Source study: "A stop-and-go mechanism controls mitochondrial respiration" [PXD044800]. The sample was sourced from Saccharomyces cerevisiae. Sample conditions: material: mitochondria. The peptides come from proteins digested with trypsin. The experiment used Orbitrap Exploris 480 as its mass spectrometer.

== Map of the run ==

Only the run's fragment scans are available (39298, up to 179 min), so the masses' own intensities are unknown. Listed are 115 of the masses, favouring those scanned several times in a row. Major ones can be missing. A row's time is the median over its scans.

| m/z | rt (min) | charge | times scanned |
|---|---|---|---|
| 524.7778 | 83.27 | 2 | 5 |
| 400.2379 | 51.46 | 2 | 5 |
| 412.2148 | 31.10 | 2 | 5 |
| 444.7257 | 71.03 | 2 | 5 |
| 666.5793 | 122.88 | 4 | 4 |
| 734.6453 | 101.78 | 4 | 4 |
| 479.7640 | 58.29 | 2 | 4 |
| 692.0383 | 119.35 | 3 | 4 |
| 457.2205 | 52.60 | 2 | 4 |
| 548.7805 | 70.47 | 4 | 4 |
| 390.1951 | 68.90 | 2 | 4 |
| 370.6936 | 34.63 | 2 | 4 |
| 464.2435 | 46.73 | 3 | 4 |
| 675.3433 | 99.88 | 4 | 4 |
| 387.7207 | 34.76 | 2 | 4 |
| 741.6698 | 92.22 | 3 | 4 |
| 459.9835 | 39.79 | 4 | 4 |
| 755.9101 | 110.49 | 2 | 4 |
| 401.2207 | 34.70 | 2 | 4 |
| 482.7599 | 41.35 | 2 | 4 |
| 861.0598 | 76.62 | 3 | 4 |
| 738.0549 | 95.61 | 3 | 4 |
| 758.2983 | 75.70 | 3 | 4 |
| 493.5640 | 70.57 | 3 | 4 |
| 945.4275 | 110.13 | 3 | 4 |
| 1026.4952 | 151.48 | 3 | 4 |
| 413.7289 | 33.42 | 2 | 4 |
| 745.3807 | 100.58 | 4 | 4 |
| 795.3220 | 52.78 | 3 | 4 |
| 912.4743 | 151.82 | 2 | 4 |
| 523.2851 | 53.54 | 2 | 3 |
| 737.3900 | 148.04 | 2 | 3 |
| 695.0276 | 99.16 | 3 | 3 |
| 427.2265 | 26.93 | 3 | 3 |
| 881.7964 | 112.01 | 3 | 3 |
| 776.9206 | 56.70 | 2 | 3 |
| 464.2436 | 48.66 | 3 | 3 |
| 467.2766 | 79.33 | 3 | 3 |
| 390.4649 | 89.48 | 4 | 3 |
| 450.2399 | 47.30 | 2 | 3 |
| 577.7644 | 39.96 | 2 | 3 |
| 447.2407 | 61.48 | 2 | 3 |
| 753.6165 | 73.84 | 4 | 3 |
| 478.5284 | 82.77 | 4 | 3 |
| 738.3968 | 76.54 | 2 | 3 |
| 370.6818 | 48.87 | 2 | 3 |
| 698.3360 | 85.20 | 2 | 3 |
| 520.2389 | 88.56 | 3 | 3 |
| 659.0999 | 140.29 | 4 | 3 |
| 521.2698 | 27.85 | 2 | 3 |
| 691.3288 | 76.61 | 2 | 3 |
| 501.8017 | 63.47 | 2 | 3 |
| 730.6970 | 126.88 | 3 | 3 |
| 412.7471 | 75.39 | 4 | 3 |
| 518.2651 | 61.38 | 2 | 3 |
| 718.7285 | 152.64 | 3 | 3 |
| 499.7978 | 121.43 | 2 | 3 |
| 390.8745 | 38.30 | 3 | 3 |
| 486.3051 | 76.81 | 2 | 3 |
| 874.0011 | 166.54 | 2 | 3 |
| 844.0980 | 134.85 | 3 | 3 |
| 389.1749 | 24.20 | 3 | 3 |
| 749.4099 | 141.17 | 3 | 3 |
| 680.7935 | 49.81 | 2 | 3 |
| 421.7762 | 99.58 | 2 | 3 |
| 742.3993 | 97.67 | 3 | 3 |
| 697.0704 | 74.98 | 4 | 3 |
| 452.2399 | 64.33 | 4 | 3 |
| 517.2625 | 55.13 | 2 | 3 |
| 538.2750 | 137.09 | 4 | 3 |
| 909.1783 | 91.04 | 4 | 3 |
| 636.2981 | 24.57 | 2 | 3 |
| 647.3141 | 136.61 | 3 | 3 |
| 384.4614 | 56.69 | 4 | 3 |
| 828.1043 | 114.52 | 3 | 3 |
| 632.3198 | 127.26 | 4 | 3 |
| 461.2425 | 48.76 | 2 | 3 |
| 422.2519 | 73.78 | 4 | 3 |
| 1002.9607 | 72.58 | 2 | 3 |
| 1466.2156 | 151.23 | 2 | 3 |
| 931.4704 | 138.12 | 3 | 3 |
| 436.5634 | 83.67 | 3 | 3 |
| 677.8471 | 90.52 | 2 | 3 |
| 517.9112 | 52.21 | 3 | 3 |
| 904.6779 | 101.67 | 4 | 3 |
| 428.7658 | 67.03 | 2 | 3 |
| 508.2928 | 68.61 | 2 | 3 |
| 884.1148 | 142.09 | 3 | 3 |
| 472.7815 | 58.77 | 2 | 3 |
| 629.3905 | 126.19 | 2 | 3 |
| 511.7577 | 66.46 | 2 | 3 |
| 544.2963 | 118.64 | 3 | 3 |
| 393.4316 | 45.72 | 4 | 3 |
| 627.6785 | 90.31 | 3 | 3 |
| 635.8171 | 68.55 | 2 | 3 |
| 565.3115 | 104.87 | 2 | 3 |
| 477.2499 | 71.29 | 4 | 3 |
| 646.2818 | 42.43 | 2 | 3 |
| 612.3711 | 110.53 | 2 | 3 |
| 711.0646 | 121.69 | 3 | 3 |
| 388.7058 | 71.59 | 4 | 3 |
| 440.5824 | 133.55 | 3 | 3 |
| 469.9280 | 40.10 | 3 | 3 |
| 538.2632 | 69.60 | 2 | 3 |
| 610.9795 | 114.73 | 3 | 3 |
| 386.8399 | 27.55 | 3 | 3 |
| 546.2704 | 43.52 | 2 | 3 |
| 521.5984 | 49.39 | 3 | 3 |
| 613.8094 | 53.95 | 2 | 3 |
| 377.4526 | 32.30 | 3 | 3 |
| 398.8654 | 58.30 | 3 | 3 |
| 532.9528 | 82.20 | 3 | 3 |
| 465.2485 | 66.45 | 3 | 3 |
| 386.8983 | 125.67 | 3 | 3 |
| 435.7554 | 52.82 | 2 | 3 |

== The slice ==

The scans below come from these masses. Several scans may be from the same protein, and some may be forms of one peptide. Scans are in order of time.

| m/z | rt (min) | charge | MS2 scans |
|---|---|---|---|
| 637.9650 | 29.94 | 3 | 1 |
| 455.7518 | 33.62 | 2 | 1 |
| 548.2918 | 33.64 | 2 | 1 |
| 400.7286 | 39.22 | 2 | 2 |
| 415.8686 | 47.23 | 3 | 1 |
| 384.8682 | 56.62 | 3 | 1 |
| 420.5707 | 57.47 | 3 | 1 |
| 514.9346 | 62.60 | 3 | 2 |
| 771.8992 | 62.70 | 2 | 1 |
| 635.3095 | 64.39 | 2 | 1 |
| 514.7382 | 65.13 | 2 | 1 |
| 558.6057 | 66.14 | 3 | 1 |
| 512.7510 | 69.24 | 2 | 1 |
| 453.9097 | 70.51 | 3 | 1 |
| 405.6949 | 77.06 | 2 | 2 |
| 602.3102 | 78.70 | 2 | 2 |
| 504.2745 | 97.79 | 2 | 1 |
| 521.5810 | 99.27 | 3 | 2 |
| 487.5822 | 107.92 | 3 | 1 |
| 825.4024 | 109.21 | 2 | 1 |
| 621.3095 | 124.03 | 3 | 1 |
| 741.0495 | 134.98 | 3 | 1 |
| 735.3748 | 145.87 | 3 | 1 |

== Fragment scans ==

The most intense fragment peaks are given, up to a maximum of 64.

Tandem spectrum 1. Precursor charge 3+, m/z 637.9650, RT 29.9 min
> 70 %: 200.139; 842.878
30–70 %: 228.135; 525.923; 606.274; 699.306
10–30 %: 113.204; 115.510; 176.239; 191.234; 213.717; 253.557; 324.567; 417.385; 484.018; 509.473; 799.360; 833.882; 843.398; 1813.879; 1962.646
Likeliest peptide: NLSTVGEHSSGHQ(deam)QSTNK 0.30; else NLSTVGEHSSGHQQSTN(deam)K 0.30; else NLSTVGEHSSGHQQ(deam)STNK 0.25
Peak labels under the best match:
- a2, 200.139
- b2, 228.135
- y11++, 606.274
- y13++, 699.306
- y15++, 799.360
- y16-H2O++, 833.882
- y16++, 842.878
- y7, 843.398

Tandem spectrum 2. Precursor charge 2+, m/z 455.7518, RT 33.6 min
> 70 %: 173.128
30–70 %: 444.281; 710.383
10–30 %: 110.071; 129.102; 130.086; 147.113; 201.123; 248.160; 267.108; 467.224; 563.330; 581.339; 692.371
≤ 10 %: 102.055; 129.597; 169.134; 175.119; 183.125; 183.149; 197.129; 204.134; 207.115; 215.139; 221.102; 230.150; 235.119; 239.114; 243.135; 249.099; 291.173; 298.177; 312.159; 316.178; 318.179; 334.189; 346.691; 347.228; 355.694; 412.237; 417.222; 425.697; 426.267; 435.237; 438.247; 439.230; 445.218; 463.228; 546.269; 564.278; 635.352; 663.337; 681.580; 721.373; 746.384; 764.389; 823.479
Likeliest peptide: SLEHPVTK 0.99
Peak labels:
- E immonium, 102.055
- H immonium, 110.071
- y1-H2O, 129.102
- y1-NH3, 130.086
- y1, 147.113
- PV-CO internal, 169.134
- a2, 173.128
- PV internal, 197.129
- b2, 201.123
- LE-CO internal, 215.139
- y2-H2O, 230.150
- HP internal, 235.119
- EH-CO internal, 239.114
- LE internal, 243.135
- y2, 248.160
- EH-H2O internal, 249.099
- EH internal, 267.108
- y5++, 291.173
- PVT internal, 298.177
- b3-H2O, 312.159
- HPV internal, 334.189
- y6-H2O++, 346.691
- y3, 347.228
- y6++, 355.694
- y7++, 412.237
- y4-H2O, 426.267
- HPVT internal, 435.237
- a4, 439.230
- y4, 444.281
- EHPV internal, 463.228
- b4, 467.224
- b5-H2O, 546.269
- y5-H2O, 563.330
- b5, 564.278
- y5, 581.339
- y6-H2O, 692.371
- y6, 710.383
- b7-H2O, 746.384
- b7, 764.389

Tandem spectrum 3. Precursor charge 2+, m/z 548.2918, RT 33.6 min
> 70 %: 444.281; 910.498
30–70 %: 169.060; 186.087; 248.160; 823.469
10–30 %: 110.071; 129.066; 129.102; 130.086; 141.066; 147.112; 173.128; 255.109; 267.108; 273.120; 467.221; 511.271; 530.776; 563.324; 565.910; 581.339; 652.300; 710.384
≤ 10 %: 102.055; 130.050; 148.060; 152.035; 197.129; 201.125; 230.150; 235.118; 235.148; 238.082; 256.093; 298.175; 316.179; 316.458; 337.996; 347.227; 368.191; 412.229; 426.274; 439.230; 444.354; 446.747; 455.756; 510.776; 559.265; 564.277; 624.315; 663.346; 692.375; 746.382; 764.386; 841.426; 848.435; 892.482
Compared with scan 2, the neutral mass is about 185.08 Da heavier. The peaks in common include that scan's y1, y2, y3, y4, y5, y6 and y7++. Moved by the same mass: that scan's b4 to 652.300 (b6 here).
Likeliest peptide: GQSLEHPVTK 0.99
Peak labels:
- E immonium, 102.055
- H immonium, 110.071
- y1-H2O, 129.102
- y1-NH3, 130.086
- y1, 147.112
- b2-NH3, 169.060
- SL-CO internal, 173.128
- b2, 186.087
- PV internal, 197.129
- SL internal, 201.125
- y2-H2O, 230.150
- HP internal, 235.118
- y2, 248.160
- b3-H2O, 255.109
- b3-NH3, 256.093
- EH internal, 267.108
- b3, 273.120
- PVT internal, 298.175
- y3, 347.227
- b4-H2O, 368.191
- y7++, 412.229
- y4-H2O, 426.274
- y4, 444.281
- y8-H2O++, 446.747
- y8++, 455.756
- SLEH internal, 467.221
- y9-H2O++, 510.776
- y9-NH3++, 511.271
- y5-H2O, 563.324
- y5, 581.339
- b6, 652.300
- y6-H2O, 692.375
- y6, 710.384
- y7, 823.469
- b8, 848.435
- y8-H2O, 892.482
- y8, 910.498

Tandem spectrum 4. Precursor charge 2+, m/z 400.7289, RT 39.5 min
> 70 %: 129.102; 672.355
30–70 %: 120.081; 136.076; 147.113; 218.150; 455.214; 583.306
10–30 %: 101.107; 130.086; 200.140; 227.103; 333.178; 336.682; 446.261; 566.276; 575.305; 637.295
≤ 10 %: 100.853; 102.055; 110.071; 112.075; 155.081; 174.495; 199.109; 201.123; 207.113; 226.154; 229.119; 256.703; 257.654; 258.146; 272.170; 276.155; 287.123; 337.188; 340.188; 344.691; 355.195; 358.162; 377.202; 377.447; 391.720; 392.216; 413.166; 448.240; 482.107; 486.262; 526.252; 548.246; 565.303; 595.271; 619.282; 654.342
Likeliest peptide: KPEIDAK 0.99
Peak labels:
- a1, 101.107
- E immonium, 102.055
- y1-H2O, 129.102
- y1-NH3, 130.086
- y1, 147.113
- PE-CO internal, 199.109
- y2-H2O, 200.140
- y2-NH3, 201.123
- y2, 218.150
- b2, 226.154
- PE internal, 227.103
- ID internal, 229.119
- y3, 333.178
- y6++, 336.682
- b3-H2O, 337.188
- PEI internal, 340.188
- b3, 355.195
- EID internal, 358.162
- prec-H2O++, 391.720
- prec-NH3++, 392.216
- y4, 446.261
- PEID internal, 455.214
- PEIDA internal, 526.252
- b5-H2O, 565.303
- b5-NH3, 566.276
- y5, 575.305
- b5, 583.306
- b6, 654.342
- y6, 672.355

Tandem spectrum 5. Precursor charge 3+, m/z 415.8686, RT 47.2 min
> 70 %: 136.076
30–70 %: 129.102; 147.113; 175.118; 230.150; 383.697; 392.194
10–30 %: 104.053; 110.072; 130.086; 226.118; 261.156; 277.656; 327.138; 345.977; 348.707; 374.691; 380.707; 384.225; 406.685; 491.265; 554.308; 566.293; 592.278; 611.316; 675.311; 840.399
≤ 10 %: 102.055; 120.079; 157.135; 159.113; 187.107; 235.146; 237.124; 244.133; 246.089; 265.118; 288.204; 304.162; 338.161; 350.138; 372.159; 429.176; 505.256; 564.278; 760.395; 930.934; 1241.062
Likeliest peptide: NYKGEYVMNK 0.99
Peak labels:
- E immonium, 102.055
- M immonium, 104.053
- y1-H2O, 129.102
- y1-NH3, 130.086
- Y immonium, 136.076
- y1, 147.113
- y2-NH3, 244.133
- y2, 261.156
- GEY internal, 350.138
- y3, 392.194
- y4, 491.265
- a5, 564.278
- b5, 592.278
- y7, 840.399

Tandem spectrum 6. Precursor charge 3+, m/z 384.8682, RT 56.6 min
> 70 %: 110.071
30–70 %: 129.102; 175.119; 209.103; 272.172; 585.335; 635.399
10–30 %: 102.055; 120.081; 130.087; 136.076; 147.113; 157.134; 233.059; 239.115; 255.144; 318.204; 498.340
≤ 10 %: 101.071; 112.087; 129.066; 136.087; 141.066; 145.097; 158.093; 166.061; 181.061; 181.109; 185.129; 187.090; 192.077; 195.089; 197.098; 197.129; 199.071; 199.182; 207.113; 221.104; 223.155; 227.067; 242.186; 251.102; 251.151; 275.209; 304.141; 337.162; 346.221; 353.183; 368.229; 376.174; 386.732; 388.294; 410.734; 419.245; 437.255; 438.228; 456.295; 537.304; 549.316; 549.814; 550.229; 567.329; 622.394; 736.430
Likeliest peptide: EDATNSFLKK 0.90
Peak labels:
- a1, 102.055
- F immonium, 120.081
- y1-H2O, 129.102
- y1-NH3, 130.087
- y1, 147.113
- b2-H2O, 227.067
- y2, 275.209
- y3, 388.294
- y7-NH3++, 410.734
- y7++, 419.245
- y5, 622.394
- y6, 736.430

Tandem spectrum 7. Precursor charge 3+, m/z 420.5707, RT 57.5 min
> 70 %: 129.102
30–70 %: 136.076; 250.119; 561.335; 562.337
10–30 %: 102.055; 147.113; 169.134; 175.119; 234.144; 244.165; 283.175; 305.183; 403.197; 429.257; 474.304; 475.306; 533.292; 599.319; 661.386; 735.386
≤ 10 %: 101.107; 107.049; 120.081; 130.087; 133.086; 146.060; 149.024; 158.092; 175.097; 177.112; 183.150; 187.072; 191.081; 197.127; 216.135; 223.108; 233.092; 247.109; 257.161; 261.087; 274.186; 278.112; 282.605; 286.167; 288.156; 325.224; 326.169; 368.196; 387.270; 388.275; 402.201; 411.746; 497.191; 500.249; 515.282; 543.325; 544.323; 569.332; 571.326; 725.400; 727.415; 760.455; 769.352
Likeliest peptide: (pyro)-QYKPVKIDASK 0.99
Peak labels:
- K immonium, 101.107
- y1-H2O, 129.102
- y1-NH3, 130.087
- Y immonium, 136.076
- y1, 147.113
- y2-H2O, 216.135
- y2, 234.144
- a2, 247.109
- y3-NH3, 288.156
- y3, 305.183
- KPV internal, 325.224
- y4-H2O, 402.201
- b3, 403.197
- b7-H2O++, 411.746
- y8++, 429.257
- b4, 500.249
- y5-H2O, 515.282
- y5, 533.292
- a5, 571.326
- b5, 599.319
- y6, 661.386
- b6, 727.415
- y7, 760.455

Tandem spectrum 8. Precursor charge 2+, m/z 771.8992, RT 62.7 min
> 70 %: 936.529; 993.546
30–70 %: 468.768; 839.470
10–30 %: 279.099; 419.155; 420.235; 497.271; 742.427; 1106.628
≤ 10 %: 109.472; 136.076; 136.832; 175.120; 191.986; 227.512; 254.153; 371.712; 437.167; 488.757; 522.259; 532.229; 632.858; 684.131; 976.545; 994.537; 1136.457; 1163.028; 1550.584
Likeliest peptide: YDGTLGPPPVENKR 0.99
Peak labels:
- Y immonium, 136.076
- y1, 175.120
- b2, 279.099
- b4-H2O, 419.155
- y7++, 420.235
- b4, 437.167
- y8++, 468.768
- y9-NH3++, 488.757
- y9++, 497.271
- y12++, 632.858
- y6, 742.427
- y7, 839.470
- y8, 936.529
- y9, 993.546
- y10, 1106.628

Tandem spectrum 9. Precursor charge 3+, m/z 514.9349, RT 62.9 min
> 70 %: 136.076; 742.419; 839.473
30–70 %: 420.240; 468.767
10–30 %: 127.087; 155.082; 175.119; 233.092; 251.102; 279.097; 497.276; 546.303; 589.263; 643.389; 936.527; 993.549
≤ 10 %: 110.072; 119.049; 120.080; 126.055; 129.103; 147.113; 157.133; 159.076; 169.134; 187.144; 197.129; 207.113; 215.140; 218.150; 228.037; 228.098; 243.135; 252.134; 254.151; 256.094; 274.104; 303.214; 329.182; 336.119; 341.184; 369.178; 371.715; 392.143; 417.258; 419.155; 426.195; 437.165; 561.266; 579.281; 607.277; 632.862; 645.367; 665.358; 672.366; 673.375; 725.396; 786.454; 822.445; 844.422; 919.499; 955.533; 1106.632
Same neutral mass as scan 8, at another charge and at about the same time. Shared peaks include that scan's y6, y7, y7++, y8, y8++, y9, y9++ and y10.
Likeliest peptide: YDGTLGPPPVENKR 0.99
Peak labels:
- GP-CO internal, 127.087
- Y immonium, 136.076
- GP internal, 155.082
- GT internal, 159.076
- PV-CO internal, 169.134
- y1, 175.119
- TL-CO internal, 187.144
- PV internal, 197.129
- TL internal, 215.140
- a2, 251.102
- GPP internal, 252.134
- DGT-H2O internal, 256.094
- DGT internal, 274.104
- b2, 279.097
- y2, 303.214
- GTLG internal, 329.182
- b3, 336.119
- y6++, 371.715
- y3, 417.258
- b4-H2O, 419.155
- y7++, 420.240
- b4, 437.165
- y8++, 468.767
- y9++, 497.276
- y4, 546.303
- a6, 579.281
- b6-H2O, 589.263
- b6, 607.277
- y5, 645.367
- PPVENK internal, 665.358
- y6-NH3, 725.396
- y6, 742.419
- y7-NH3, 822.445
- y7, 839.473
- y8-NH3, 919.499
- y8, 936.527
- y9, 993.549
- y10, 1106.632

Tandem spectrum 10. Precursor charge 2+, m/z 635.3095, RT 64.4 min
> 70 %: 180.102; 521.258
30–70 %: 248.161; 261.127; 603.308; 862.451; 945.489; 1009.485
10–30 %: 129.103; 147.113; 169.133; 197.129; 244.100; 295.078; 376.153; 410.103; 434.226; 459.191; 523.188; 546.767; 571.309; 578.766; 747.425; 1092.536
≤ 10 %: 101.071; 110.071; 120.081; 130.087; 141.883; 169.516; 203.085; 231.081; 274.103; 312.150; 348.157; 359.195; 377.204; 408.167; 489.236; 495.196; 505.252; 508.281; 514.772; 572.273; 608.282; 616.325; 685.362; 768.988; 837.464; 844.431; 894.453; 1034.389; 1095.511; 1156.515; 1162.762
Likeliest peptide: LM(ox)M(ox)DIISGETK 0.99
Peak labels:
- y1-H2O, 129.103
- y1-NH3, 130.087
- y1, 147.113
- b2-CH4SO, 197.129
- y2, 248.161
- b2, 261.127
- SGE internal, 274.103
- M(ox)M(ox) internal, 295.078
- y3-H2O, 359.195
- M(ox)DI internal, 376.153
- y3, 377.204
- b3, 408.167
- M(ox)M(ox)D internal, 410.103
- y4, 434.226
- b4-CH4SO, 459.191
- M(ox)DII internal, 489.236
- a4, 495.196
- y9++, 505.252
- y5, 521.258
- b4, 523.188
- y10-CH4SO++, 546.767
- b5-CH4SO, 572.273
- y10++, 578.766
- prec-CH4SO++, 603.308
- y6-H2O, 616.325
- b6-CH4SO, 685.362
- y7, 747.425
- y8, 862.451
- y9-CH4SO, 945.489
- y9, 1009.485
- y10, 1156.515

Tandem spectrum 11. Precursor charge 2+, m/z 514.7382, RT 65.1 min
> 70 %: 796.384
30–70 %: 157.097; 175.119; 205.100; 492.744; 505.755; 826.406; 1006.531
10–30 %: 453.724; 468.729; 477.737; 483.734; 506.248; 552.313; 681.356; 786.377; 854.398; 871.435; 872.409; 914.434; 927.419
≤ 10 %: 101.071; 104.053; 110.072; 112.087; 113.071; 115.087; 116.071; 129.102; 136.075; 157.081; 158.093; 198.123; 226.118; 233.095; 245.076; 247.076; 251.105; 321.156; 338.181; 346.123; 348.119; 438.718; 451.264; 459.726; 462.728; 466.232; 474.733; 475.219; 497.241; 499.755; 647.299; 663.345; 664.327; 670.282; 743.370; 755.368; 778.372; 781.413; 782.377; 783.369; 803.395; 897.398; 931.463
Likeliest peptide: TMDETLYR 0.99
Peak labels:
- M immonium, 104.053
- R-NH3 immonium, 112.087
- Y immonium, 136.075
- y1-NH3, 158.093
- y1, 175.119
- a2, 205.100
- b2, 233.095
- y2-NH3, 321.156
- y2, 338.181
- DET internal, 346.123
- b3, 348.119
- y3, 451.264
- y4, 552.313
- y5-H2O, 663.345
- y5-NH3, 664.327
- y5, 681.356
- y6-H2O, 778.372
- y6, 796.384
- y7, 927.419

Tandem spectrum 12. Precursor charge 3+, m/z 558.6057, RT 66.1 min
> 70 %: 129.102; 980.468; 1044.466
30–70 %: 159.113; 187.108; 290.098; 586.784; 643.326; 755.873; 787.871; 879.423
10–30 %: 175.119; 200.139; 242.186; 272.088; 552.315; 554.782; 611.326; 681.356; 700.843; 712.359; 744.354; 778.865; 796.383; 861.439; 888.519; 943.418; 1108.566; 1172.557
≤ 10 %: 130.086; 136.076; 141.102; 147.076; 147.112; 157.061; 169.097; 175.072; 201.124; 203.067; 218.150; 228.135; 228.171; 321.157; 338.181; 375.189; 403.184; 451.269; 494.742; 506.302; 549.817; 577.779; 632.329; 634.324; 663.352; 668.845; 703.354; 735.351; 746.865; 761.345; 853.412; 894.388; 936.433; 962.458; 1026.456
Relative to scan 11, this peptide measures about 645.33 Da heavier. Recurring here: that scan's y1, y2, y3, y4, y5 and y6.
Likeliest peptide: VSSDLKTM(ox)DETLYR 0.99
Peak labels:
- Y immonium, 136.076
- SS-CO internal, 147.076
- SS-H2O internal, 157.061
- a2, 159.113
- b2-H2O, 169.097
- SS internal, 175.072
- y1, 175.119
- b2, 187.108
- SD internal, 203.067
- LK internal, 242.186
- SSD-H2O internal, 272.088
- SSD internal, 290.098
- y2-NH3, 321.157
- y2, 338.181
- SSDL internal, 403.184
- y3, 451.269
- y4, 552.315
- y9-CH4SO++, 554.782
- y9-H2O++, 577.779
- y9++, 586.784
- y10-CH4SO++, 611.326
- y10-H2O++, 634.324
- y10++, 643.326
- y5-H2O, 663.352
- y5, 681.356
- y11++, 700.843
- y12-CH4SO++, 712.359
- y12-H2O++, 735.351
- y12++, 744.354
- y13-CH4SO++, 755.873
- y13-H2O++, 778.865
- y13++, 787.871
- y6, 796.383
- y7-CH4SO, 879.423
- y7, 943.418
- y8-CH4SO, 980.468
- y8-H2O, 1026.456
- y8, 1044.466
- y9-CH4SO, 1108.566
- y9, 1172.557

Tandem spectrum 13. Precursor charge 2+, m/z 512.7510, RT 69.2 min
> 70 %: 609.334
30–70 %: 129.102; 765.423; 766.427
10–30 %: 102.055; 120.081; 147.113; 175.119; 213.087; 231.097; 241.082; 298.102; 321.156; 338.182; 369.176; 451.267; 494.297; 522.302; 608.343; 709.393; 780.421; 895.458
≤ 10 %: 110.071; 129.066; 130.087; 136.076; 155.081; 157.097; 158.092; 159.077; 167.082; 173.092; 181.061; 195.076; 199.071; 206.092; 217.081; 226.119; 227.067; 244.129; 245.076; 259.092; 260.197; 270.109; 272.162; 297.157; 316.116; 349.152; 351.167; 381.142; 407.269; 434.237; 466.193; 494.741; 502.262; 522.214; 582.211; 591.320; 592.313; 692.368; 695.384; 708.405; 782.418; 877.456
Compared with scan 6, this peptide measures about 128.10 Da lighter. Recurring here: scan 6's y1. Moved by the same mass: scan 6's y3 to 260.197 (y2 here), y5 to 494.297 (y4 here), y6 to 608.343 (y5 here).
Likeliest peptide: EDATNSFLK 0.99
Peak labels:
- a1, 102.055
- F immonium, 120.081
- y1-H2O, 129.102
- y1-NH3, 130.087
- y1, 147.113
- a2, 217.081
- b2-H2O, 227.067
- b2, 245.076
- y2, 260.197
- b3-H2O, 298.102
- b3, 316.116
- NSF internal, 349.152
- y3, 407.269
- y4, 494.297
- y5-NH3, 591.320
- y5, 608.343
- y6-NH3, 692.368
- y6, 709.393
- y7, 780.421
- y8-H2O, 877.456
- y8, 895.458
Likely interfering peptide: EEGVSALYR/2 at m/z 512.26, with y1 175.119, b2 259.092, y2 338.182, y3 451.267, y4 522.302, y5 609.334, y6 708.405, y7 765.423

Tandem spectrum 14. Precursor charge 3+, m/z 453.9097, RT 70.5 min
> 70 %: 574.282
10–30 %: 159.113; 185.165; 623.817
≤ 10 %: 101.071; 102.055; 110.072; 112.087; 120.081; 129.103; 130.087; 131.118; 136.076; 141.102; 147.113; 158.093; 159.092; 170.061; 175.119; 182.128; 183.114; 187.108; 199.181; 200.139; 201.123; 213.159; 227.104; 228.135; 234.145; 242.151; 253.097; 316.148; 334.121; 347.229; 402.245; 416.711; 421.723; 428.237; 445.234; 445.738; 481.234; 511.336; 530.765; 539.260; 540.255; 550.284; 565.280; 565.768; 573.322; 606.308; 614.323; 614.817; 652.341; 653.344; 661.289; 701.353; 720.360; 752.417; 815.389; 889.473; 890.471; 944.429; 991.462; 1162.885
Likeliest peptide: LVSVENSWNRR 0.99
Peak labels:
- E immonium, 102.055
- R-NH3 immonium, 112.087
- y1-NH3, 158.093
- W immonium, 159.092
- VS-CO internal, 159.113
- y1, 175.119
- a2, 185.165
- VS internal, 187.108
- b2, 213.159
- SVE internal, 316.148
- y6++, 416.711
- y3-NH3, 428.237
- y7++, 481.234
- y8++, 530.765
- y9-H2O++, 565.280
- y9-NH3++, 565.768
- y9++, 574.282
- y4-NH3, 614.323
- y10-H2O++, 614.817
- y10++, 623.817
- y5-NH3, 701.353
- y6-NH3, 815.389
- y7-NH3, 944.429

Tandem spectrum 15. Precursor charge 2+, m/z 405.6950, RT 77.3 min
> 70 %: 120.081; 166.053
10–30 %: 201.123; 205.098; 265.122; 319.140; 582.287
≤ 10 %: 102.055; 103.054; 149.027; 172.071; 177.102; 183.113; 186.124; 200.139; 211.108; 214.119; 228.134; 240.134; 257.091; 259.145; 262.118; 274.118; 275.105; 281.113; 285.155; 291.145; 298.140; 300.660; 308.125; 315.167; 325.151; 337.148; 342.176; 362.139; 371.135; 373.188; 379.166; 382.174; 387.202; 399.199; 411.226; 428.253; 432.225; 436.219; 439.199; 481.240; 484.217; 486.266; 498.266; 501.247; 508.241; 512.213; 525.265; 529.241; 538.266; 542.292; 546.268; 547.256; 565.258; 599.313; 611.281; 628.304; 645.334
Likeliest peptide: FGNLNVM(ox) 0.98
Peak labels:
- y1-CH4SO, 102.055
- F immonium, 120.081
- y1, 166.053
- GN internal, 172.071
- a2, 177.102
- NV-CO internal, 186.124
- NL-CO internal, 200.139
- y2-CH4SO, 201.123
- b2, 205.098
- NV internal, 214.119
- NL internal, 228.134
- y2, 265.122
- GNL internal, 285.155
- a3, 291.145
- y3-CH4SO, 315.167
- b3, 319.140
- NLN internal, 342.176
- y3-NH3, 362.139
- y3, 379.166
- GNLN internal, 399.199
- y4-CH4SO, 428.253
- b4, 432.225
- b5-NH3, 529.241
- y5-CH4SO, 542.292
- b5, 546.268
- y6-CH4SO, 599.313
- b6-NH3, 628.304
- b6, 645.334

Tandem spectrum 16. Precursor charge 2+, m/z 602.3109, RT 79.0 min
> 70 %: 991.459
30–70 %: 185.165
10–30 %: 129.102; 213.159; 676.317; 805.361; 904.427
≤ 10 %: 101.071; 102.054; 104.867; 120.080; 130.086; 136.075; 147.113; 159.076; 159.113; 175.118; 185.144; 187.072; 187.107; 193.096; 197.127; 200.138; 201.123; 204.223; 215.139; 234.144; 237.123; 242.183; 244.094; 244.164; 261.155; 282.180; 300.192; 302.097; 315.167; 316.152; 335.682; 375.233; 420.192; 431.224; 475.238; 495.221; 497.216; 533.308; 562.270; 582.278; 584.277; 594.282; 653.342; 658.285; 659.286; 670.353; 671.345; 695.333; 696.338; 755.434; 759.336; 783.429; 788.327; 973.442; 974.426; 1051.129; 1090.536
Likeliest peptide: LVSVENSWNR 0.99
Peak labels:
- E immonium, 102.054
- VS-CO internal, 159.113
- y1, 175.118
- a2, 185.165
- VS internal, 187.107
- b2, 213.159
- EN internal, 244.094
- b3-H2O, 282.180
- b3, 300.192
- SVE internal, 316.152
- y3, 475.238
- y4, 562.270
- y5-NH3, 659.286
- y5, 676.317
- y6-NH3, 788.327
- y6, 805.361
- y7, 904.427
- y8-H2O, 973.442
- y8-NH3, 974.426
- y8, 991.459
- y9, 1090.536

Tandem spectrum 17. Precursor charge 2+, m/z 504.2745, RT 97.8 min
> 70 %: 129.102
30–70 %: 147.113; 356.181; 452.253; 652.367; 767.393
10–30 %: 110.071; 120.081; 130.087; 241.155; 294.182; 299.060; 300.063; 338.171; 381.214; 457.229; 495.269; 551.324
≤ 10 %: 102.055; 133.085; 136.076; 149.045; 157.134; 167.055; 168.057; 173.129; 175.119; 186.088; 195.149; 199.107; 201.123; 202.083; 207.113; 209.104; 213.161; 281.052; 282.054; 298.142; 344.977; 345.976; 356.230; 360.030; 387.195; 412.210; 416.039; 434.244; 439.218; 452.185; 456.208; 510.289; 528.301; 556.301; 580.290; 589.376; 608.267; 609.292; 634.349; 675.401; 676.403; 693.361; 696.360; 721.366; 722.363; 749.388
Likeliest peptide: S(-h2o)LHHLGSFK 0.75
Peak labels:
- H immonium, 110.071
- F immonium, 120.081
- y1-H2O, 129.102
- y1-NH3, 130.087
- y1, 147.113
- y2, 294.182
- y3, 381.214
- b4-H2O, 439.218
- b4, 457.229
- prec-H2O++, 495.269
- y5, 551.324
- b7-H2O, 696.360

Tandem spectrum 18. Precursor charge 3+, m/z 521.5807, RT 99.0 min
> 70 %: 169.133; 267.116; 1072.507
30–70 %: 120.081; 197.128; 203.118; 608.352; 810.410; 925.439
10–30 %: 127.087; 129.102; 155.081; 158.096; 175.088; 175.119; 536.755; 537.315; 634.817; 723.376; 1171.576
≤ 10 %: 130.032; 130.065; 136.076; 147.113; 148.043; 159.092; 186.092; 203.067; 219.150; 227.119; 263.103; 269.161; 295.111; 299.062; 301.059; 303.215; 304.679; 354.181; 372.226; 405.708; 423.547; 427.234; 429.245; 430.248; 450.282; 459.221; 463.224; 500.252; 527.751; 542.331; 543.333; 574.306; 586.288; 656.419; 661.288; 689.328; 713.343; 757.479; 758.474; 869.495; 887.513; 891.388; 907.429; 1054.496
Likeliest peptide: M(ox)FPVFDSDASFKR 0.99
Peak labels:
- F immonium, 120.081
- PV-CO internal, 169.133
- y1, 175.119
- PV internal, 197.128
- DS internal, 203.067
- FD internal, 263.103
- a2, 267.116
- y4++, 269.161
- b2, 295.111
- y2, 303.215
- y5++, 304.679
- y7++, 405.708
- y11+++, 423.547
- b4-CH4SO, 427.234
- y3, 450.282
- PVFD internal, 459.221
- y8++, 463.224
- prec-CH4SO+++, 500.252
- y9-H2O++, 527.751
- y9++, 536.755
- y4, 537.315
- b5-CH4SO, 574.306
- y10++, 586.288
- y5, 608.352
- y11++, 634.817
- PVFDSD internal, 661.288
- b6-CH4SO, 689.328
- y6, 723.376
- y7, 810.410
- b8-CH4SO, 891.388
- y8-H2O, 907.429
- y8, 925.439
- y9-H2O, 1054.496
- y9, 1072.507
- y10, 1171.576

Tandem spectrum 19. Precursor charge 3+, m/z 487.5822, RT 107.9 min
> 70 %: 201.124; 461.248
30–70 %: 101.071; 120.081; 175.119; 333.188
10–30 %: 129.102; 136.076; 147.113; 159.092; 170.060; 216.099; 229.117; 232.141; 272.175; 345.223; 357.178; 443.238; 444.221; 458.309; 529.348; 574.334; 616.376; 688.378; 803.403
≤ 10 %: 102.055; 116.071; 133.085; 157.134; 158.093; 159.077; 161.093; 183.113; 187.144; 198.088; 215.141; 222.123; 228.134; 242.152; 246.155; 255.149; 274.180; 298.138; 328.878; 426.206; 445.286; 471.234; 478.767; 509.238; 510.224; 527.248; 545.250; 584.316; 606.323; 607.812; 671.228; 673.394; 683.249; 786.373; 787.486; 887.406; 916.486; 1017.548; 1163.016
Likeliest peptide: DLQSTLDNIQSAR 0.99
Peak labels:
- Q immonium, 101.071
- y1-NH3, 158.093
- SA internal, 159.077
- y1, 175.119
- TL-CO internal, 187.144
- QS-H2O internal, 198.088
- a2, 201.124
- TL internal, 215.141
- QS internal, 216.099
- y4-H2O++, 222.123
- NI internal, 228.134
- b2, 229.117
- LQ internal, 242.152
- y2, 246.155
- y3, 333.188
- b3, 357.178
- b4-H2O, 426.206
- y4-H2O, 443.238
- y4-NH3, 444.221
- y4, 461.248
- b5-H2O, 527.248
- b5, 545.250
- y5, 574.334
- y11-H2O++, 607.812
- y6, 688.378
- y7-NH3, 786.373
- y7, 803.403
- b8, 887.406
- y8, 916.486
- y9, 1017.548

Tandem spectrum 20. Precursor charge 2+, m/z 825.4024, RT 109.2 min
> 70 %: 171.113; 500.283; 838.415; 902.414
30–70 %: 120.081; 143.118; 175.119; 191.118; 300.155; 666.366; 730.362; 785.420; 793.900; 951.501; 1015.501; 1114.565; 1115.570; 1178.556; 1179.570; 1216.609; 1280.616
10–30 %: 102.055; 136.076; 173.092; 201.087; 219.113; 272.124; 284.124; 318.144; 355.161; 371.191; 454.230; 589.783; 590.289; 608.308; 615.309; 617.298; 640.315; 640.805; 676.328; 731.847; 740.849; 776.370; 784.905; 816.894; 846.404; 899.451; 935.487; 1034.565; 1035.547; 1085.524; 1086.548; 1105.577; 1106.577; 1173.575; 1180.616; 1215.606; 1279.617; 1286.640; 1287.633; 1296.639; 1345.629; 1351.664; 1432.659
Likeliest peptide: VAEATYLGDHTM(ox)AVR 0.95
Peak labels:
- E immonium, 102.055
- Y immonium, 136.076
- a2, 143.118
- b2, 171.113
- y1, 175.119
- AEA internal, 272.124
- b3, 300.155
- b4, 371.191
- b5-H2O, 454.230
- y10++, 589.783
- y11-CH4SO++, 608.308
- b6-H2O, 617.298
- y11++, 640.315
- y6-CH4SO, 666.366
- y6, 730.362
- y13-NH3++, 731.847
- prec-NH3++, 816.894
- y8-CH4SO, 838.415
- y8, 902.414
- y9-CH4SO, 951.501
- y9, 1015.501
- y10-CH4SO, 1114.565
- y10, 1178.556
- y11-CH4SO, 1215.606
- y11, 1279.617
- y12-CH4SO, 1286.640

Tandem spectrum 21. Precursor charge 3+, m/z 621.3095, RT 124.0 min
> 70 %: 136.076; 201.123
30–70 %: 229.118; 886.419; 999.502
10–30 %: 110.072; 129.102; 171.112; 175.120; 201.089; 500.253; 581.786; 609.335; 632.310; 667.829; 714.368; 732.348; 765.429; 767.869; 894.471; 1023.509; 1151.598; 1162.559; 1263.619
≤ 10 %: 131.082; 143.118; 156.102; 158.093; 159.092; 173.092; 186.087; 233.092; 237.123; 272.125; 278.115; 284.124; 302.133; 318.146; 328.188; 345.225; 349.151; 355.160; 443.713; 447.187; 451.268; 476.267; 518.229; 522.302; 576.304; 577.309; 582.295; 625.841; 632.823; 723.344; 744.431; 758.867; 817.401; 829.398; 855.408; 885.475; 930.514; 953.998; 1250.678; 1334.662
Likeliest peptide: DIVAEATYLGDHTMAVR 0.99
Peak labels:
- H immonium, 110.072
- Y immonium, 136.076
- VA-CO internal, 143.118
- y1-NH3, 158.093
- VA internal, 171.112
- AT internal, 173.092
- y1, 175.120
- AE internal, 201.089
- a2, 201.123
- b2, 229.118
- AEA internal, 272.125
- EAT-H2O internal, 284.124
- EAT internal, 302.133
- b3, 328.188
- y3, 345.225
- y8++, 443.713
- y4, 476.267
- y9++, 500.253
- y5, 577.309
- y10++, 581.786
- y11++, 632.310
- y12++, 667.829
- y6, 714.368
- y13-H2O++, 723.344
- y13++, 732.348
- y14-H2O++, 758.867
- y14++, 767.869
- y15++, 817.401
- y7, 829.398
- y8, 886.419
- y9, 999.502
- y10, 1162.559
- y11, 1263.619
- y12, 1334.662
Likely interfering peptide: YNNAIHAAYTIVKEEGVSALYR/4 at m/z 621.33, with b2 278.115, y3 451.268, y4 522.302, y5 609.335, y7 765.429, b8 855.408, y8 894.471, y9 1023.509, y10 1151.598, y11 1250.678

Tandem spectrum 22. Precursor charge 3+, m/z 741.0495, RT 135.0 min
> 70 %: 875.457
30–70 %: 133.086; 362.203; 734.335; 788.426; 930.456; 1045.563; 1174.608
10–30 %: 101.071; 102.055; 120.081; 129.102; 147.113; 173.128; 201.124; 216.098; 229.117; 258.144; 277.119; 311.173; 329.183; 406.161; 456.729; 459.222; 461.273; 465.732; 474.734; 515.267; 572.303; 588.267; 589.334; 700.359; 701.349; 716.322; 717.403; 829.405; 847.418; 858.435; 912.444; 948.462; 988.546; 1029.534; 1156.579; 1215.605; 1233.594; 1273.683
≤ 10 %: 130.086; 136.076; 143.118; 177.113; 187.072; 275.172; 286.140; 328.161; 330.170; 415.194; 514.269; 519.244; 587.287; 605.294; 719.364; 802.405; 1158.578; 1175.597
Likeliest peptide: QSIFEEITVEGLSAQQVSQK 0.99
Peak labels:
- a1, 101.071
- E immonium, 102.055
- F immonium, 120.081
- y1-H2O, 129.102
- y1-NH3, 130.086
- y1, 147.113
- SI-CO internal, 173.128
- EG internal, 187.072
- SI internal, 201.124
- b2, 216.098
- VE internal, 229.117
- y2-NH3, 258.144
- y2, 275.172
- FE internal, 277.119
- VEG internal, 286.140
- b3-H2O, 311.173
- AQQ internal, 328.161
- b3, 329.183
- y3, 362.203
- FEE internal, 406.161
- SAQQ internal, 415.194
- b4-NH3, 459.222
- y4, 461.273
- IFEE internal, 519.244
- y5-NH3, 572.303
- b5-H2O, 587.287
- b5-NH3, 588.267
- y5, 589.334
- b5, 605.294
- y6-NH3, 700.359
- b6-H2O, 716.322
- b6, 734.335
- y7, 788.426
- b7-H2O, 829.405
- b7, 847.418
- y8-NH3, 858.435
- y8, 875.457
- b8-H2O, 930.456
- b8, 948.462
- y9, 988.546
- b9-H2O, 1029.534
- y10, 1045.563
- b10-H2O, 1158.578
- y11, 1174.608
- b11-H2O, 1215.605
- b11, 1233.594
- y12, 1273.683

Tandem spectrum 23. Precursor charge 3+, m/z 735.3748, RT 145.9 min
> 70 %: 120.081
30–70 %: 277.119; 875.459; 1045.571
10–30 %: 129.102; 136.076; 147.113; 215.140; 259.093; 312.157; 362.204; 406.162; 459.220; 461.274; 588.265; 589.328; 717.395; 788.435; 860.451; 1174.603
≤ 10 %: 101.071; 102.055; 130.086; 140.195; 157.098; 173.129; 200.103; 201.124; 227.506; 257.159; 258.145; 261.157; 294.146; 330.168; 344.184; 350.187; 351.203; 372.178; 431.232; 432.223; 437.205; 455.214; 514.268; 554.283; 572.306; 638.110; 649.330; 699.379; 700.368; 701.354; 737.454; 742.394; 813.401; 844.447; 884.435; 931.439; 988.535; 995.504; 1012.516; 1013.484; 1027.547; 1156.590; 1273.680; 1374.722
Against scan 22, this peptide measures about 17.02 Da lighter. Shared peaks include scan 22's y4, y5, y7, y8, y9, y10, y11 and y12. Moved by the same mass: that scan's b3 to 312.157, b5 to 588.265, b8 to 931.439.
Likeliest peptide: (pyro)-QSIFEEITVEGLSAQQVSQK 0.99
Peak labels:
- Q immonium, 101.071
- E immonium, 102.055
- F immonium, 120.081
- y1-H2O, 129.102
- y1-NH3, 130.086
- y1, 147.113
- SI-CO internal, 173.129
- AQ internal, 200.103
- SI internal, 201.124
- IT internal, 215.140
- y2-H2O, 257.159
- y2-NH3, 258.145
- EE internal, 259.093
- FE internal, 277.119
- b3-H2O, 294.146
- b3, 312.157
- TVE internal, 330.168
- EIT internal, 344.184
- y6-H2O++, 350.187
- y3, 362.204
- EEI internal, 372.178
- FEE internal, 406.162
- a4, 431.232
- b4, 459.220
- y4, 461.274
- y5-NH3, 572.306
- b5, 588.265
- y5, 589.328
- y6-H2O, 699.379
- y6-NH3, 700.368
- y6, 717.395
- y7, 788.435
- y8, 875.459
- b8, 931.439
- y9, 988.535
- b9-H2O, 1012.516
- b9-NH3, 1013.484
- y10-H2O, 1027.547
- y10, 1045.571
- y11-H2O, 1156.590
- y11, 1174.603
- y12, 1273.680
- y13, 1374.722

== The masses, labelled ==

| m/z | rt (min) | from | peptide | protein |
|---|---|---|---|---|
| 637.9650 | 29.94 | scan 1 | NLSTVGEHSSGHQ(deam)QSTNK (site uncertain) | MRPS35 |
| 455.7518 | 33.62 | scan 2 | SLEHPVTK | MRPS35 |
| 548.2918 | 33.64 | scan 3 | GQSLEHPVTK | MRPS35 |
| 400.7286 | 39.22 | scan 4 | KPEIDAK | ATP7 |
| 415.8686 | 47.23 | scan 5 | NYKGEYVMNK | MRPS35 |
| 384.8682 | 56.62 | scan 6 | EDATNSFLKK | RSM23 |
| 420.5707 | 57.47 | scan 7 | (pyro)-QYKPVKIDASK | ATP7 |
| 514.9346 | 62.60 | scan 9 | YDGTLGPPPVENKR | MRPS35 |
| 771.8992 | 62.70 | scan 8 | YDGTLGPPPVENKR | MRPS35 |
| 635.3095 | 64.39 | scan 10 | LM(ox)M(ox)DIISGETK | RSM23 |
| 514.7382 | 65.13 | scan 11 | TMDETLYR | MRPS35 |
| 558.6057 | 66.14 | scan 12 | VSSDLKTM(ox)DETLYR | MRPS35 |
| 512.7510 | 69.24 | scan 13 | EDATNSFLK | RSM23 |
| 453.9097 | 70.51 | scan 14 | LVSVENSWNRR | MRPS35 |
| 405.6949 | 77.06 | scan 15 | FGNLNVM(ox) | ATP7 |
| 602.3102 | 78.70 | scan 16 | LVSVENSWNR | MRPS35 |
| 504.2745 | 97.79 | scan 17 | S(-h2o)LHHLGSFK (uncertain) | RSM23, if the peptide is right |
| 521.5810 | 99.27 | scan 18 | M(ox)FPVFDSDASFKR | MRPS35 |
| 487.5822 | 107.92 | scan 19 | DLQSTLDNIQSAR | ATP7 |
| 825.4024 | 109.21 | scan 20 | VAEATYLGDHTM(ox)AVR | COX3 |
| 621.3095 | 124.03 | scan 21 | DIVAEATYLGDHTMAVR | COX3 |
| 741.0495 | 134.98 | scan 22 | QSIFEEITVEGLSAQQVSQK | MRPS35 |
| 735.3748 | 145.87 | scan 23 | (pyro)-QSIFEEITVEGLSAQQVSQK | MRPS35 |

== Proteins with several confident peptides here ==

- Scans 1, 2, 3, 5, 8, 9, 11, 12, 14, 16, 18, 22 and 23: 11 peptides of Small ribosomal subunit protein mS45 (MRPS35, P53292). These scans cover residues 66-75, 95-104, 111-124, 155-174, 188-198, 201-227 and 273-290 of its 345 residues.
- Scans 4, 7, 15 and 19: 4 peptides of ATP synthase subunit d, mitochondrial (ATP7, P30902). These scans cover residues 78-88, 117-129, 143-149 and 168-174 of its 174 residues.
- Scans 6, 10 and 13: 3 peptides of Small ribosomal subunit protein mS29 (RSM23, Q01163). These scans cover residues 128-137 and 323-333 of its 450 residues. Scan 17 may belong here too.
- Scans 20 and 21: 2 peptides of Cytochrome c oxidase subunit 3 (COX3, P00420). These scans cover residues 68-84 of its 269 residues.